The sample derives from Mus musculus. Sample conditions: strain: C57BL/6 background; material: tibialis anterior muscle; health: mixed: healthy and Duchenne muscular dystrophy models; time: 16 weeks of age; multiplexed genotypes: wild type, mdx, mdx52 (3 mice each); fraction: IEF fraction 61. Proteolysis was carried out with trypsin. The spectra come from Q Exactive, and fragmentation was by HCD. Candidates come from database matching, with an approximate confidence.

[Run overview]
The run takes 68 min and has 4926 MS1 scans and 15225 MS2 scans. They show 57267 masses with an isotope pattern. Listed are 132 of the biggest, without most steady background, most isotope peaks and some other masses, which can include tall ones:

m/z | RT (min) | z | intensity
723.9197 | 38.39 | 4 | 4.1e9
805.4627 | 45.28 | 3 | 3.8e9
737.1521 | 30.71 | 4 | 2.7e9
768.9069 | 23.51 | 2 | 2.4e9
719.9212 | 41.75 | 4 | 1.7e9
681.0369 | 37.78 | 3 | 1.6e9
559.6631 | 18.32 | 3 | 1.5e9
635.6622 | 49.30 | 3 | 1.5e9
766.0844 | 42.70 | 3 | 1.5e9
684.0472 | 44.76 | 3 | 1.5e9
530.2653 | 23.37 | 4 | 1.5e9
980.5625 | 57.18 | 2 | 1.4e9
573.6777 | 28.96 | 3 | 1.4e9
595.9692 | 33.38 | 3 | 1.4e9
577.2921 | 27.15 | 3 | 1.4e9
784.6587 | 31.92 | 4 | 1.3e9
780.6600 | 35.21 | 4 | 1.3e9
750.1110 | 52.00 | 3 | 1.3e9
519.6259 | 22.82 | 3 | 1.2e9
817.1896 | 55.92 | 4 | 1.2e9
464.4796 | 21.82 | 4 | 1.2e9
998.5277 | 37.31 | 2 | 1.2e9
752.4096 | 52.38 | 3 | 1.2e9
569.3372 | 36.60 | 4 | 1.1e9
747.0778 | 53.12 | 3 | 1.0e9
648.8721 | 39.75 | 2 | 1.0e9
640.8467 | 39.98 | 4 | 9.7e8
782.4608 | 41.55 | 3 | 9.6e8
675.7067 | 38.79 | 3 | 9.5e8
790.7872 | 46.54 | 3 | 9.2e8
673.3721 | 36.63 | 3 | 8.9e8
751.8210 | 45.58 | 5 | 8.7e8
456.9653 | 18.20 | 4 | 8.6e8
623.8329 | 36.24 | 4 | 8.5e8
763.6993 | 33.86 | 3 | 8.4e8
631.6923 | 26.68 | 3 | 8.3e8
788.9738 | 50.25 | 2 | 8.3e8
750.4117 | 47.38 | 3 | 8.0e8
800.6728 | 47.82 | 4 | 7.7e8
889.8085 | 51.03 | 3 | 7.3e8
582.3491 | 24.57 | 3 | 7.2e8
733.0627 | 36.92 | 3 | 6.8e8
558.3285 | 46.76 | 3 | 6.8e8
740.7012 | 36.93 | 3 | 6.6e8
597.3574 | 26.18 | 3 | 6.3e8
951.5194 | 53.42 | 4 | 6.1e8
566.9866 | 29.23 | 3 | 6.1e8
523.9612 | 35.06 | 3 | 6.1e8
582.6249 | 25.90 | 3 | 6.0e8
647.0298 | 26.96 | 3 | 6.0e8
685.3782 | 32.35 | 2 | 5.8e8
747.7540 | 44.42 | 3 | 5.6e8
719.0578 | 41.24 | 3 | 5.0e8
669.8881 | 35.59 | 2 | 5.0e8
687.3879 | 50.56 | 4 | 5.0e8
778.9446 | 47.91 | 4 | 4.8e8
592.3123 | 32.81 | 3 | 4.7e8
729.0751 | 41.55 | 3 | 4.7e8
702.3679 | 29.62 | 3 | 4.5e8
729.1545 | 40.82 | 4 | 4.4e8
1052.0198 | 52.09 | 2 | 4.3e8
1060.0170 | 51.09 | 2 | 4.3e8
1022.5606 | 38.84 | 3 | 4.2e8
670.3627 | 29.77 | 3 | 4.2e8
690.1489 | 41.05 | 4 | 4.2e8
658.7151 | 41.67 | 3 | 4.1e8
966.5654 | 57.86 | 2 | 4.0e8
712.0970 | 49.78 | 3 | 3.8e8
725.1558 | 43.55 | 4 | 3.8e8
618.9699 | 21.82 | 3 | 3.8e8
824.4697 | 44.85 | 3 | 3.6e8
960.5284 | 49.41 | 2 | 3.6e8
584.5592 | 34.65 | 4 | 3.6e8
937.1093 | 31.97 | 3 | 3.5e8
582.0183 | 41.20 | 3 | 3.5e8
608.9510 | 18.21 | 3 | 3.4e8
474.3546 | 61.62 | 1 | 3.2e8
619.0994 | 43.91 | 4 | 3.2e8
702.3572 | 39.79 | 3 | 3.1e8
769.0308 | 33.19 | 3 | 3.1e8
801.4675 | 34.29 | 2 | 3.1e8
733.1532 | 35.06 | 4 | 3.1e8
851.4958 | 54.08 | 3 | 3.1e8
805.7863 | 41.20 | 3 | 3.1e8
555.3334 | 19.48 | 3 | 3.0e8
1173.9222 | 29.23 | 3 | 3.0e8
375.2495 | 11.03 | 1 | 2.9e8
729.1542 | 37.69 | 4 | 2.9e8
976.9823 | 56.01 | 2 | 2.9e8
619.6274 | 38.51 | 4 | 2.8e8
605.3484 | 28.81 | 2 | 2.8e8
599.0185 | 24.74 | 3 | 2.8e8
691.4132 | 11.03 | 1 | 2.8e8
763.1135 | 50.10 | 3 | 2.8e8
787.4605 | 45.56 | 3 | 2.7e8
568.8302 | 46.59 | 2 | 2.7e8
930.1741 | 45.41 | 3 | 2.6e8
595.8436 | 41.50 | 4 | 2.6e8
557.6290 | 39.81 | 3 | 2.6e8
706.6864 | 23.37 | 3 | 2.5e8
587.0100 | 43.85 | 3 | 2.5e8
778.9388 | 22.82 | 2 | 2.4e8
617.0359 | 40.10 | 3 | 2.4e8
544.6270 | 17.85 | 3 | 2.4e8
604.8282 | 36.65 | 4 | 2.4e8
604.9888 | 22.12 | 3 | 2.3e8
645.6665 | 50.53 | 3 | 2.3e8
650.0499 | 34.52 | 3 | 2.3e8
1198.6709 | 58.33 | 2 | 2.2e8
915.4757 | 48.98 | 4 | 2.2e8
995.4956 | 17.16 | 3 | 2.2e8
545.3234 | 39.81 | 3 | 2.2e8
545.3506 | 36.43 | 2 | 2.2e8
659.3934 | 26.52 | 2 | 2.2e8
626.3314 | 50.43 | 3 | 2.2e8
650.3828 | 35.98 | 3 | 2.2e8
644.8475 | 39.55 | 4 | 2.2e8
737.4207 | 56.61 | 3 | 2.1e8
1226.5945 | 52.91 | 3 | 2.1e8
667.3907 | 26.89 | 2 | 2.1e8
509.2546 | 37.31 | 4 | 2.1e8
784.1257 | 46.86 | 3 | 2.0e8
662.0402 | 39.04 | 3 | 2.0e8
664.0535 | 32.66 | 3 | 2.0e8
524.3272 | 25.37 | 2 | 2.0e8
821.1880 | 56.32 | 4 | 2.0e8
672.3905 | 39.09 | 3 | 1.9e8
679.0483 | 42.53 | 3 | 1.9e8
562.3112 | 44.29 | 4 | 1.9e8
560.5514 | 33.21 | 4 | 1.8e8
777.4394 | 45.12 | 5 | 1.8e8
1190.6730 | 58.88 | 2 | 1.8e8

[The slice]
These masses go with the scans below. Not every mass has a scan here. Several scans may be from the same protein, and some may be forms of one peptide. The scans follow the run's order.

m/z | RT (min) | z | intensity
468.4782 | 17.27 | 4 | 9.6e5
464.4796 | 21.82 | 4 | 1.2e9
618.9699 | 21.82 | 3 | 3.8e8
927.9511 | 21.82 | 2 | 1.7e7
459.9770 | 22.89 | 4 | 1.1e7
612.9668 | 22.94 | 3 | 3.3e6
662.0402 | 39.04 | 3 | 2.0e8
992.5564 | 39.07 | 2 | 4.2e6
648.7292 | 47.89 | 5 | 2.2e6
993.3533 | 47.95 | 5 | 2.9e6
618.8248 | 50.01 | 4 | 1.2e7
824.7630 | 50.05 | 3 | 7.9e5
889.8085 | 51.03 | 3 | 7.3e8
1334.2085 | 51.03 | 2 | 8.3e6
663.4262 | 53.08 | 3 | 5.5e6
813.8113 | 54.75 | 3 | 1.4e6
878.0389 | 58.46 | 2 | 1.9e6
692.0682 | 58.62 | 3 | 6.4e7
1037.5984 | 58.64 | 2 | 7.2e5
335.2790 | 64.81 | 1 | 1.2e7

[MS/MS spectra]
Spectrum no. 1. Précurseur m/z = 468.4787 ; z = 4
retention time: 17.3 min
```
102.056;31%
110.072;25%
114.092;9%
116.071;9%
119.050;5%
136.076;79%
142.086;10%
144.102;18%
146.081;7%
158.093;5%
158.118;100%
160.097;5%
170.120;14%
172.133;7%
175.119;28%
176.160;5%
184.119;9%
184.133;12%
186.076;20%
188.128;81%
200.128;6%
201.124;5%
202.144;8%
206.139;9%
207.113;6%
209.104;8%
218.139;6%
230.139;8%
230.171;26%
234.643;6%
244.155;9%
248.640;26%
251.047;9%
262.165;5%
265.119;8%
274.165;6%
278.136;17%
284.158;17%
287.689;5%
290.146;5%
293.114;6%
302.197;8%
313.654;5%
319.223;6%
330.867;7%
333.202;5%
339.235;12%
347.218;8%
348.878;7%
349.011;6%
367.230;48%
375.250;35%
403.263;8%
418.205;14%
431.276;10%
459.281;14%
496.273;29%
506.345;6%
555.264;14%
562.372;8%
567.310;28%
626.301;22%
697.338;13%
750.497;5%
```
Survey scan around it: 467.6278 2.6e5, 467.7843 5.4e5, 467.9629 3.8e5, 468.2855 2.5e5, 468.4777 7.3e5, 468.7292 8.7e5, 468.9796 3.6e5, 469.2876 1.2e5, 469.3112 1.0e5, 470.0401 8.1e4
Top candidate: no peptide assigned

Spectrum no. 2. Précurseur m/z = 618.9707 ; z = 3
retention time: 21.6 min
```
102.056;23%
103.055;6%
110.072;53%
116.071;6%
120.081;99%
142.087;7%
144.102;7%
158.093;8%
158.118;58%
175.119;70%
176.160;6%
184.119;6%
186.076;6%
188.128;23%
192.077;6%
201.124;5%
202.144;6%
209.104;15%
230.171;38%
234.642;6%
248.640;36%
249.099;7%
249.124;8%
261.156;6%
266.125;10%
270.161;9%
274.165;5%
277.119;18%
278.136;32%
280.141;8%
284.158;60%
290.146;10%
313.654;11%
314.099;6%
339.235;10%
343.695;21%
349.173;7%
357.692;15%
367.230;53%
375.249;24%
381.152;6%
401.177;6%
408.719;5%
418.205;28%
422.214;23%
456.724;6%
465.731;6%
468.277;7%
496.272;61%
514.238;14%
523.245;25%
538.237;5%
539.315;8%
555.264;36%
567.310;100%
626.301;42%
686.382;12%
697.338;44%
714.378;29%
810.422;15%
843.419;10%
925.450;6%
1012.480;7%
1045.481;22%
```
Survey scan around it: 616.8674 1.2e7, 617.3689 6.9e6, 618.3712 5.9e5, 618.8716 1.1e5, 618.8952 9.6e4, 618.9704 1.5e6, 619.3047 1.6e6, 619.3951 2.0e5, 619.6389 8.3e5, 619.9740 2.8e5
Top candidate: (tmt)-HEAFESDLAAHQDR
Match probability: 99%
Peak assignments:
m/z 175.119: y1
m/z 290.146: y2
m/z 418.205: y3
m/z 555.264: y4
m/z 278.136: y4²⁺
m/z 626.301: y5
m/z 313.654: y5²⁺
m/z 697.338: y6
m/z 349.173: y6²⁺
m/z 810.422: y7
m/z 925.450: y8
m/z 1012.480: y9
m/z 367.230: b1
m/z 184.119: b1²⁺
m/z 496.272: b2
m/z 248.640: b2²⁺
m/z 567.310: b3
m/z 284.158: b3²⁺
m/z 714.378: b4
m/z 357.692: b4²⁺
m/z 843.419: b5
m/z 422.214: b5²⁺
m/z 465.731: b6²⁺
m/z 1045.481: b7
m/z 523.245: b7²⁺
m/z 158.093: y1-NH3
m/z 401.177: y3-NH3
m/z 538.237: y4-NH3
m/z 456.724: b6-H2O²⁺
m/z 514.238: b7-H2O²⁺
m/z 339.235: a1
m/z 468.277: a2
m/z 539.315: a3
m/z 686.382: a4
m/z 209.104: internal-AH
m/z 249.124: internal-FE-CO
m/z 266.125: internal-HQ
m/z 277.119: internal-FE
m/z 280.141: internal-AAH
m/z 381.152: internal-HQD
m/z 102.056: imm(E)
m/z 110.072: imm(H)
m/z 120.081: imm(F)
m/z 230.171: cleaved tag

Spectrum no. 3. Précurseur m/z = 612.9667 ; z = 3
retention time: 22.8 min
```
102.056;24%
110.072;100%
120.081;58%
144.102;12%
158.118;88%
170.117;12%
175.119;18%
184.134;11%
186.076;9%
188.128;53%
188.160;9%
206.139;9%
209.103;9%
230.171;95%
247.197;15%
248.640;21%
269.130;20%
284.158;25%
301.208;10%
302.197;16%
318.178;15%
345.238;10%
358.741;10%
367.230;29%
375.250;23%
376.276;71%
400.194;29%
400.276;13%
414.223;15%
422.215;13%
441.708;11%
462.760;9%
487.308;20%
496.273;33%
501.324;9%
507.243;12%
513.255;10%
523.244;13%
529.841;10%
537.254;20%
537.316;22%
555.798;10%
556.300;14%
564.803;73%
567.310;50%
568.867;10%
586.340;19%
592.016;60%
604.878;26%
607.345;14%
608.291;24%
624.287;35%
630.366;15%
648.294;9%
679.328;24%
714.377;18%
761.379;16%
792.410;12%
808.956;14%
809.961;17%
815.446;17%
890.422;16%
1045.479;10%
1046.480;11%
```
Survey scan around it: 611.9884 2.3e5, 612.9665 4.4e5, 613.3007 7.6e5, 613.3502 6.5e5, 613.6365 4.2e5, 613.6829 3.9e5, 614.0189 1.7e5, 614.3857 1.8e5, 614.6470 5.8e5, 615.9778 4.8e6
Compared with scan 2, the neutral mass is about 18.01 Da lighter. The peaks in common include that scan's b2²⁺, b3, b3²⁺, b4, b5²⁺, b7, b7²⁺ and y1. Moved by the same mass, divided by the ion's charge: that scan's y3 to 400.194, y4 to 537.254, y4²⁺ to 269.130, y5 to 608.291, y6 to 679.328.
Top candidate: (tmt)-HEAFESDLAAHQD(-h2o)R
Match probability: 85%
Peak assignments:
m/z 175.119: y1
m/z 400.194: y3
m/z 537.254: y4
m/z 269.130: y4²⁺
m/z 608.291: y5
m/z 679.328: y6
m/z 792.410: y7
m/z 367.230: b1
m/z 496.273: b2
m/z 248.640: b2²⁺
m/z 567.310: b3
m/z 284.158: b3²⁺
m/z 714.377: b4
m/z 422.215: b5²⁺
m/z 1045.479: b7
m/z 523.244: b7²⁺
m/z 102.056: imm(E)
m/z 110.072: imm(H)
m/z 120.081: imm(F)
m/z 230.171: cleaved tag
m/z 1046.480: b7+i

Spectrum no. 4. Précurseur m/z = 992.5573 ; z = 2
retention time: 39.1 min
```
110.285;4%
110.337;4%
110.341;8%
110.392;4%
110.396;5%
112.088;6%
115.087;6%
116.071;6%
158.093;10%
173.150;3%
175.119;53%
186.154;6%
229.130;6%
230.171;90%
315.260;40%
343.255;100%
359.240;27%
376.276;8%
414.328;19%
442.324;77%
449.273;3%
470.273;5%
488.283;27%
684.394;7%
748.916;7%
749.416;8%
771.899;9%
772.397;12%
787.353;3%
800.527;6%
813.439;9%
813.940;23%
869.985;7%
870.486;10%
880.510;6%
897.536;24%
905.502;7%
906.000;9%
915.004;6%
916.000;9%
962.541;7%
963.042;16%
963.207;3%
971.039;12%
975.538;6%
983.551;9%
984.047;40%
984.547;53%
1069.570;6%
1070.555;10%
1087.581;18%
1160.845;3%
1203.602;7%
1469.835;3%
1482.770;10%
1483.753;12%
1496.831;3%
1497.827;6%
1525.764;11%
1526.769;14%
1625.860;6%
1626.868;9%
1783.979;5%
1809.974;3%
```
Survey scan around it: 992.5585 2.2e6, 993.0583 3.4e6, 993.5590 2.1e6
Top candidate: (tmt)-LVPSRDQTLQEELAR
Match probability: 99%
Peak assignments:
m/z 175.119: y1
m/z 359.240: y3
m/z 488.283: y4
m/z 1087.581: y9
m/z 771.899: y13²⁺
m/z 343.255: b1
m/z 442.324: b2
m/z 897.536: b6
m/z 684.394: b10²⁺
m/z 1496.831: b11
m/z 748.916: b11²⁺
m/z 1625.860: b12
m/z 813.439: b12²⁺
m/z 869.985: b13²⁺
m/z 905.502: b14²⁺
m/z 158.093: y1-NH3
m/z 229.130: y2-NH3
m/z 470.273: y4-H2O
m/z 1069.570: y9-H2O
m/z 1070.555: y9-NH3
m/z 1525.764: y13-NH3
m/z 880.510: b6-NH3
m/z 315.260: a1
m/z 414.328: a2
m/z 983.551: precursor-H2O²⁺
m/z 984.047: precursor-NH3²⁺
m/z 112.088: imm(R-NH3)
m/z 230.171: cleaved tag
m/z 749.416: b11²⁺+i
m/z 772.397: y13²⁺+i
m/z 870.486: b13²⁺+i
m/z 906.000: b14²⁺+i
m/z 984.547: precursor-NH3²⁺+i
m/z 1526.769: y13-NH3+i
m/z 1626.868: b12+i

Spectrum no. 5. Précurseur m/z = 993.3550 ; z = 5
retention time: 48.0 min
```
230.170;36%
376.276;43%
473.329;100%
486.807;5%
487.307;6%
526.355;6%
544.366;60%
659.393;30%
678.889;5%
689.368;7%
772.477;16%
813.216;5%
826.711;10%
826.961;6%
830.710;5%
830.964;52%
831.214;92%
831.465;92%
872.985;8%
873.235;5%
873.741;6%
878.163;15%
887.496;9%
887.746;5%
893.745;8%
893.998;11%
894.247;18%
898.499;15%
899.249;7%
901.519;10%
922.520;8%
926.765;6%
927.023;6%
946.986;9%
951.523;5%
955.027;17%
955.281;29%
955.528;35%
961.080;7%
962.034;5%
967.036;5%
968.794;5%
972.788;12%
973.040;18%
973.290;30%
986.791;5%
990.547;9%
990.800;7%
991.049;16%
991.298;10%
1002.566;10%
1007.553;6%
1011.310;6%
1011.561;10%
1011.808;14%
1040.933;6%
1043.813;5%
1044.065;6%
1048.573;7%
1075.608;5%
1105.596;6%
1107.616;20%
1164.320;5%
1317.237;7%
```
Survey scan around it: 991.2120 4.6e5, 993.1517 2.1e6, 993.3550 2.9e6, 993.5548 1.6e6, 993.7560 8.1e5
Top candidate: (tmt)-TTLTGLRPGTEYGIGVSAVK(tmt)GDK(tmt)ESDPATINAATEIDAPK(tmt) with an M+2 precursor
Match probability: 85%
Peak assignments:
m/z 376.276: y1
m/z 473.329: y2
m/z 544.366: y3
m/z 659.393: y4
m/z 772.477: y5
m/z 901.519: y6
m/z 1002.566: y7
m/z 486.807: b7²⁺
m/z 678.889: b11²⁺
m/z 967.036: b17²⁺
m/z 878.163: b22³⁺
m/z 1107.616: b26³⁺
m/z 526.355: y3-H2O
m/z 689.368: internal-DK(tmt)ES
m/z 230.170: cleaved tag
m/z 487.307: b7²⁺+i

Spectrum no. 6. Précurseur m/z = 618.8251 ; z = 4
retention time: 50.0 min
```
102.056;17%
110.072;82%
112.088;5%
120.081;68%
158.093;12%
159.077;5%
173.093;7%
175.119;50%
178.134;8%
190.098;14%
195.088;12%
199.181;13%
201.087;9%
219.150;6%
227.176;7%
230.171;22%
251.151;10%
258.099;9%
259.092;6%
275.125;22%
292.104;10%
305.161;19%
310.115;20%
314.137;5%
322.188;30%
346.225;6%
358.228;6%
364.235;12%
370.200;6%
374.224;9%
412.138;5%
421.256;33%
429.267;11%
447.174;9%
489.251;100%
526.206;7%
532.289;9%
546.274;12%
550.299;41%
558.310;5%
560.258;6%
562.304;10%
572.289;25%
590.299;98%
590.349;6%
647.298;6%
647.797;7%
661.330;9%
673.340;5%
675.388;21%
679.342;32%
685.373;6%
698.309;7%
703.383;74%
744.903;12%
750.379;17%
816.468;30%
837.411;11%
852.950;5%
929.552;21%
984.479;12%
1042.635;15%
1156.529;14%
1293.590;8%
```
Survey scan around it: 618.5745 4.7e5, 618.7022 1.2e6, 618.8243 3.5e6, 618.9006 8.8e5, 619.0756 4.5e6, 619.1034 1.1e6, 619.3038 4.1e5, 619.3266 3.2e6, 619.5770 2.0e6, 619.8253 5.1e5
Top candidate: (tmt)-SGDTLLLLHHGDFSAEEVFR
Match probability: 99%
Peak assignments:
m/z 175.119: y1
m/z 322.188: y2
m/z 421.256: y3
m/z 550.299: y4
m/z 679.342: y5
m/z 750.379: y6
m/z 837.411: y7
m/z 984.479: y8
m/z 1156.529: y10
m/z 1293.590: y11
m/z 647.298: y11²⁺
m/z 374.224: b2
m/z 489.251: b3
m/z 590.299: b4
m/z 703.383: b5
m/z 816.468: b6
m/z 929.552: b7
m/z 1042.635: b8
m/z 590.349: b9²⁺
m/z 744.903: b12²⁺
m/z 158.093: y1-NH3
m/z 305.161: y2-NH3
m/z 532.289: y4-H2O
m/z 661.330: y5-H2O
m/z 572.289: b4-H2O
m/z 685.373: b5-H2O
m/z 852.950: b14-H2O²⁺
m/z 562.304: a4
m/z 675.388: a5
m/z 159.077: internal-SA
m/z 173.093: internal-AE-CO
m/z 195.088: internal-HG
m/z 199.181: internal-LL-CO
m/z 201.087: internal-AE
m/z 227.176: internal-LL
m/z 251.151: internal-LH
m/z 259.092: internal-EE
m/z 275.125: internal-HH
m/z 310.115: internal-HGD
m/z 364.235: internal-LLH
m/z 447.174: internal-HHGD
m/z 102.056: imm(E)
m/z 110.072: imm(H)
m/z 112.088: imm(R-NH3)
m/z 120.081: imm(F)
m/z 230.171: cleaved tag
m/z 647.797: y11²⁺+i

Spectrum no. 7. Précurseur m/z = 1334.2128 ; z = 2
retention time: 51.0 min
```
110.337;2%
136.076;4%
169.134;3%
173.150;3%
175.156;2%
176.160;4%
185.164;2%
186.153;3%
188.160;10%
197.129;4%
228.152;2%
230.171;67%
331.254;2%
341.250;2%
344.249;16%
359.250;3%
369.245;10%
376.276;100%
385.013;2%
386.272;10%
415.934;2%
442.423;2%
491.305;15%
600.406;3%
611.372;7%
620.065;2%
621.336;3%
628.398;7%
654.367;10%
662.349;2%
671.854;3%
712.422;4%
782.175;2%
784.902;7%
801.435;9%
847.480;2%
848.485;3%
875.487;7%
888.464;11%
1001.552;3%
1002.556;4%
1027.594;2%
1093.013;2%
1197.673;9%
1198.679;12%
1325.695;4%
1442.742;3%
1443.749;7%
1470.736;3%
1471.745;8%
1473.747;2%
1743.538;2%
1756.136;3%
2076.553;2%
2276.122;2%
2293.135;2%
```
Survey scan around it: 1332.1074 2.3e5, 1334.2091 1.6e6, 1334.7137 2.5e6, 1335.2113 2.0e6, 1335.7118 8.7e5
Top candidate: (tmt)-RLETYYNATEPVISFYDK(tmt)
Match probability: 99%
Peak assignments:
m/z 376.276: y1
m/z 491.305: y2
m/z 654.367: y3
m/z 801.435: y4
m/z 888.464: y5
m/z 1001.552: y6
m/z 1197.673: y8
m/z 386.272: b1
m/z 628.398: b3
m/z 1470.736: b10
m/z 359.250: y1-NH3
m/z 611.372: b3-NH3
m/z 712.422: b4-NH3
m/z 875.487: b5-NH3
m/z 662.349: b9-H2O²⁺
m/z 600.406: a3
m/z 1442.742: a10
m/z 1325.695: precursor-NH3²⁺
m/z 169.134: internal-PV-CO
m/z 197.129: internal-PV
m/z 136.076: imm(Y)
m/z 230.171: cleaved tag
m/z 1198.679: y8+i

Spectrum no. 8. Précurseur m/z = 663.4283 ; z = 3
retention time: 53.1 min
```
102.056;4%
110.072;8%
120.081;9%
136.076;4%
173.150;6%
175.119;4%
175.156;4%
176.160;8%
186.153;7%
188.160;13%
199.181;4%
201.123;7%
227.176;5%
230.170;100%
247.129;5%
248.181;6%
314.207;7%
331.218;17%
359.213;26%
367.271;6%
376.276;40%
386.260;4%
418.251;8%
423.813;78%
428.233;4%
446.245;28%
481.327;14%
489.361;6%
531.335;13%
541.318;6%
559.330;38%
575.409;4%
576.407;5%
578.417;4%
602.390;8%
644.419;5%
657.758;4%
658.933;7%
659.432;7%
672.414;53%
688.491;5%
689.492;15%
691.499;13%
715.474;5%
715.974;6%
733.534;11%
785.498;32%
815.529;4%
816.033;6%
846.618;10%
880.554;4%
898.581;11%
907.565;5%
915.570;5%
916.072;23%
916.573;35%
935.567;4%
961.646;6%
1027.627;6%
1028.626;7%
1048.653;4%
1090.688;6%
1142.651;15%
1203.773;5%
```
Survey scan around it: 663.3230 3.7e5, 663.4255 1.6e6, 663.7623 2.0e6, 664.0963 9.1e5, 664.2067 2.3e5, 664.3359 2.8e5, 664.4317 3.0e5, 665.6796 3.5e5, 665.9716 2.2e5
Top candidate: (tmt)-ESLLLLEDIK(tmt)K(tmt)
Match probability: 99%
Peak assignments:
m/z 376.276: y1
m/z 733.534: y2
m/z 367.271: y2²⁺
m/z 846.618: y3
m/z 423.813: y3²⁺
m/z 961.646: y4
m/z 481.327: y4²⁺
m/z 1090.688: y5
m/z 1203.773: y6
m/z 602.390: y6²⁺
m/z 658.933: y7²⁺
m/z 715.474: y8²⁺
m/z 815.529: y10²⁺
m/z 359.213: b1
m/z 446.245: b2
m/z 559.330: b3
m/z 672.414: b4
m/z 785.498: b5
m/z 898.581: b6
m/z 1027.627: b7
m/z 1142.651: b8
m/z 428.233: b2-H2O
m/z 541.318: b3-H2O
m/z 331.218: a1
m/z 418.251: a2
m/z 531.335: a3
m/z 644.419: a4
m/z 199.181: internal-LL-CO
m/z 201.123: internal-SL
m/z 227.176: internal-LL
m/z 314.207: internal-SLL
m/z 102.056: imm(E)
m/z 230.170: cleaved tag
m/z 659.432: y7²⁺+i
m/z 715.974: y8²⁺+i
m/z 816.033: y10²⁺+i
m/z 1028.626: b7+i

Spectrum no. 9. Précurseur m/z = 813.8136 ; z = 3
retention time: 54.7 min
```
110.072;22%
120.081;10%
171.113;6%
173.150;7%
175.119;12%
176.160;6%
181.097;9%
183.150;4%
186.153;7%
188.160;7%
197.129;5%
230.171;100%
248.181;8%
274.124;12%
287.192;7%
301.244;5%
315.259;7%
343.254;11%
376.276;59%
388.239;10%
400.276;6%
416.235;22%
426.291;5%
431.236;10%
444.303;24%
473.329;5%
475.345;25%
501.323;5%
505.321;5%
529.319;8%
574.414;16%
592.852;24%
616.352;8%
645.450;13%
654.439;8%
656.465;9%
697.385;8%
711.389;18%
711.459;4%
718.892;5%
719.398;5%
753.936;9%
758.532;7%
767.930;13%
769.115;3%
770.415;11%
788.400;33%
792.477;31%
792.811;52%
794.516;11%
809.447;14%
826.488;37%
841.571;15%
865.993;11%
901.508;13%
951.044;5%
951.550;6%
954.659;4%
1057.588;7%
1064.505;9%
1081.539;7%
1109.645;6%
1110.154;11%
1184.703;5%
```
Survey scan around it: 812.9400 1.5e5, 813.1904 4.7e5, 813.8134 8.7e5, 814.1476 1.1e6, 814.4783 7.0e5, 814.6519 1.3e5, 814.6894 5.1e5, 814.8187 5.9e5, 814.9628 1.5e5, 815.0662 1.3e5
Top candidate: (tmt)-GELSGDFEK(tmt)LM(ox)LAVVK(tmt)
Match probability: 99%
Peak assignments:
m/z 376.276: y1
m/z 475.345: y2
m/z 574.414: y3
m/z 645.450: y4
m/z 758.532: y5
m/z 287.192: b1
m/z 416.235: b2
m/z 529.319: b3
m/z 616.352: b4
m/z 788.400: b6
m/z 1064.505: b8
m/z 711.389: b9²⁺
m/z 767.930: b10²⁺
m/z 841.571: y6-CH4SO
m/z 954.659: y7-CH4SO
m/z 388.239: a2
m/z 501.323: a3
m/z 792.477: precursor-CH4SO³⁺
m/z 431.236: internal-M(ox)LAV
m/z 120.081: imm(F)
m/z 230.171: cleaved tag
m/z 792.811: precursor-CH4SO³⁺+i

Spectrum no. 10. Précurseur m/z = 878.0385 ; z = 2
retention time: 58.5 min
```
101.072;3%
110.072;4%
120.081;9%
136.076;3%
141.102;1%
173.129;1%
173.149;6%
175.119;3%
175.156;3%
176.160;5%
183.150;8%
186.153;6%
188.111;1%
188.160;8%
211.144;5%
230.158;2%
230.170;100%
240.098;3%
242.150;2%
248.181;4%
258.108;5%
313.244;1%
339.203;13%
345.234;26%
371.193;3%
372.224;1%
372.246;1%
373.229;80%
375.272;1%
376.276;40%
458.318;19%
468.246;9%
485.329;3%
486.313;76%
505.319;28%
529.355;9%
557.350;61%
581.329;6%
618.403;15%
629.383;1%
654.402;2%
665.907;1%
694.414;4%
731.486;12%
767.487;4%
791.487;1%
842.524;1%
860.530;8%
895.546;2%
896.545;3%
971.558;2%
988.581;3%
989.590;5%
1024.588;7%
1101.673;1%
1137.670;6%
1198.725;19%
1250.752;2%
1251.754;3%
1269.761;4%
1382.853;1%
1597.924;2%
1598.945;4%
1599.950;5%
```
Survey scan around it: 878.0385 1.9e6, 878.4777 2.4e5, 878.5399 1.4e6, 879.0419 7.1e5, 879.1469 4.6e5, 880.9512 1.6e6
Top candidate: (tmt)-E(me)LAPLQELIEK(tmt)
Match probability: 90%
Peak assignments:
m/z 376.276: y1
m/z 505.319: y2
m/z 618.403: y3
m/z 731.486: y4
m/z 860.530: y5
m/z 988.581: y6
m/z 1101.673: y7
m/z 1198.725: y8
m/z 1269.761: y9
m/z 1382.853: y10
m/z 373.229: b1
m/z 486.313: b2
m/z 557.350: b3
m/z 654.402: b4
m/z 767.487: b5
m/z 895.546: b6
m/z 1024.588: b7
m/z 1137.670: b8
m/z 1250.752: b9
m/z 842.524: y5-H2O
m/z 971.558: y6-NH3
m/z 1251.754: y9-H2O
m/z 345.234: a1
m/z 458.318: a2
m/z 529.355: a3
m/z 183.150: internal-PL-CO
m/z 211.144: internal-PL
m/z 240.098: internal-QE-H2O
m/z 242.150: internal-LQ
m/z 258.108: internal-QE
m/z 339.203: internal-PLQ
m/z 371.193: internal-LQE
m/z 468.246: internal-PLQE
m/z 581.329: internal-PLQEL
m/z 694.414: internal-PLQELI
m/z 101.072: imm(Q)
m/z 230.170: cleaved tag

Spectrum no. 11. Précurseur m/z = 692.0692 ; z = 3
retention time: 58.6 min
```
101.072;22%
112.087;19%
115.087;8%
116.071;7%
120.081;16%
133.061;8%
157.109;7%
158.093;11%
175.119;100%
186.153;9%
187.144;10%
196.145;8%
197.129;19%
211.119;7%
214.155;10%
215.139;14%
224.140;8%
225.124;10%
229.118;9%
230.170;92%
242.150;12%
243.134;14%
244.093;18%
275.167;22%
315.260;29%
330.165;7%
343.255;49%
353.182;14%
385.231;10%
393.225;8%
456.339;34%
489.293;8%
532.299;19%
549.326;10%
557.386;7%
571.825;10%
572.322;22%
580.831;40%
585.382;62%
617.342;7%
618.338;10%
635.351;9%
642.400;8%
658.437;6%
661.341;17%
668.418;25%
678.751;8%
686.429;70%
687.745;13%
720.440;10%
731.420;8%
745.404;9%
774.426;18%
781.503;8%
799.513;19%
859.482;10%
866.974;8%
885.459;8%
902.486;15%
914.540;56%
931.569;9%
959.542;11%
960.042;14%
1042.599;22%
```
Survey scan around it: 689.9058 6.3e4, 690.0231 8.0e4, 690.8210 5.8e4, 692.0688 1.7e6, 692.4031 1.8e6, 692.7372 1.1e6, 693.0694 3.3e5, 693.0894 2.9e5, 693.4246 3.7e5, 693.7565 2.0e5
Top candidate: (tmt)-LLETIDQLQLEFARR
Match probability: 99%
Peak assignments:
m/z 175.119: y1
m/z 549.326: y4
m/z 275.167: y4²⁺
m/z 580.831: y9²⁺
m/z 745.404: y12²⁺
m/z 343.255: b1
m/z 456.339: b2
m/z 585.382: b3
m/z 686.429: b4
m/z 799.513: b5
m/z 914.540: b6
m/z 1042.599: b7
m/z 157.109: y1-H2O
m/z 158.093: y1-NH3
m/z 385.231: y3-NH3
m/z 532.299: y4-NH3
m/z 661.341: y5-NH3
m/z 774.426: y6-NH3
m/z 902.486: y7-NH3
m/z 571.825: y9-H2O²⁺
m/z 572.322: y9-NH3²⁺
m/z 668.418: b4-H2O
m/z 781.503: b5-H2O
m/z 315.260: a1
m/z 557.386: a3
m/z 658.437: a4
m/z 187.144: internal-TI-CO
m/z 197.129: internal-TI-H2O
m/z 214.155: internal-QL-CO
m/z 215.139: internal-TI
m/z 225.124: internal-LE-H2O
m/z 229.118: internal-ID
m/z 242.150: internal-QL
m/z 243.134: internal-LE
m/z 244.093: internal-DQ
m/z 330.165: internal-TID
m/z 101.072: imm(Q)
m/z 112.087: imm(R-NH3)
m/z 120.081: imm(F)
m/z 230.170: cleaved tag

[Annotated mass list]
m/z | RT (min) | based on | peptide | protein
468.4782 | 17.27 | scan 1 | unassigned | -
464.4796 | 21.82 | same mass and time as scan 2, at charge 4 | (tmt)-HEAFESDLAAHQDR | Actn3 (or a close relative)
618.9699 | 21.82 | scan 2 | (tmt)-HEAFESDLAAHQDR | Actn3 (or a close relative)
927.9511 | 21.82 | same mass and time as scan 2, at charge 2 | (tmt)-HEAFESDLAAHQDR | Actn3 (or a close relative)
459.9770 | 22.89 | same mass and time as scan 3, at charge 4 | (tmt)-HEAFESDLAAHQD(-h2o)R | Actn3 (or a close relative)
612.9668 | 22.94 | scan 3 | (tmt)-HEAFESDLAAHQD(-h2o)R | Actn3 (or a close relative)
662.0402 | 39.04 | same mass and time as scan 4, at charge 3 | (tmt)-LVPSRDQTLQEELAR | Actn3
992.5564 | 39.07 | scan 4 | (tmt)-LVPSRDQTLQEELAR | Actn3
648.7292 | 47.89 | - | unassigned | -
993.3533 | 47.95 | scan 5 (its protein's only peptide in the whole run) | (tmt)-TTLTGLRPGTEYGIGVSAVK(tmt)GDK(tmt)ESDPATINAATEIDAPK(tmt) with an M+2 precursor | Tnc (rests on one peptide)
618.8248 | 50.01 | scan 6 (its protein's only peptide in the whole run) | (tmt)-SGDTLLLLHHGDFSAEEVFR | Tmem43 (rests on one peptide)
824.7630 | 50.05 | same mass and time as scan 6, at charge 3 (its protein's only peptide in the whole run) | (tmt)-SGDTLLLLHHGDFSAEEVFR | Tmem43 (rests on one peptide)
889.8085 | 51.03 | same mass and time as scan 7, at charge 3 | (tmt)-RLETYYNATEPVISFYDK(tmt) | Ak1
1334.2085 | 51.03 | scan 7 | (tmt)-RLETYYNATEPVISFYDK(tmt) | Ak1
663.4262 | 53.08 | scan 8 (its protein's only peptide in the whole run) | (tmt)-ESLLLLEDIK(tmt)K(tmt) | Prorp (rests on one peptide)
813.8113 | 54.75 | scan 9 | (tmt)-GELSGDFEK(tmt)LM(ox)LAVVK(tmt) | Anxa6
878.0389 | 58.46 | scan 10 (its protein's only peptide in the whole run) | (tmt)-E(me)LAPLQELIEK(tmt) | Mob1a (or a close relative) (rests on one peptide)
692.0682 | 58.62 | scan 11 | (tmt)-LLETIDQLQLEFARR | Actn3
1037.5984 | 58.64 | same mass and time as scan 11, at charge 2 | (tmt)-LLETIDQLQLEFARR | Actn3
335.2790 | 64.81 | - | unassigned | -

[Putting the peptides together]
- Scans 2, 3, 4 and 11: 3 peptides of Alpha-actinin-3 (Actn3, O88990). These scans cover residues 450-463, 516-530 and 623-637 of its 900 residues. 1 of the peptides could also come from a close relative.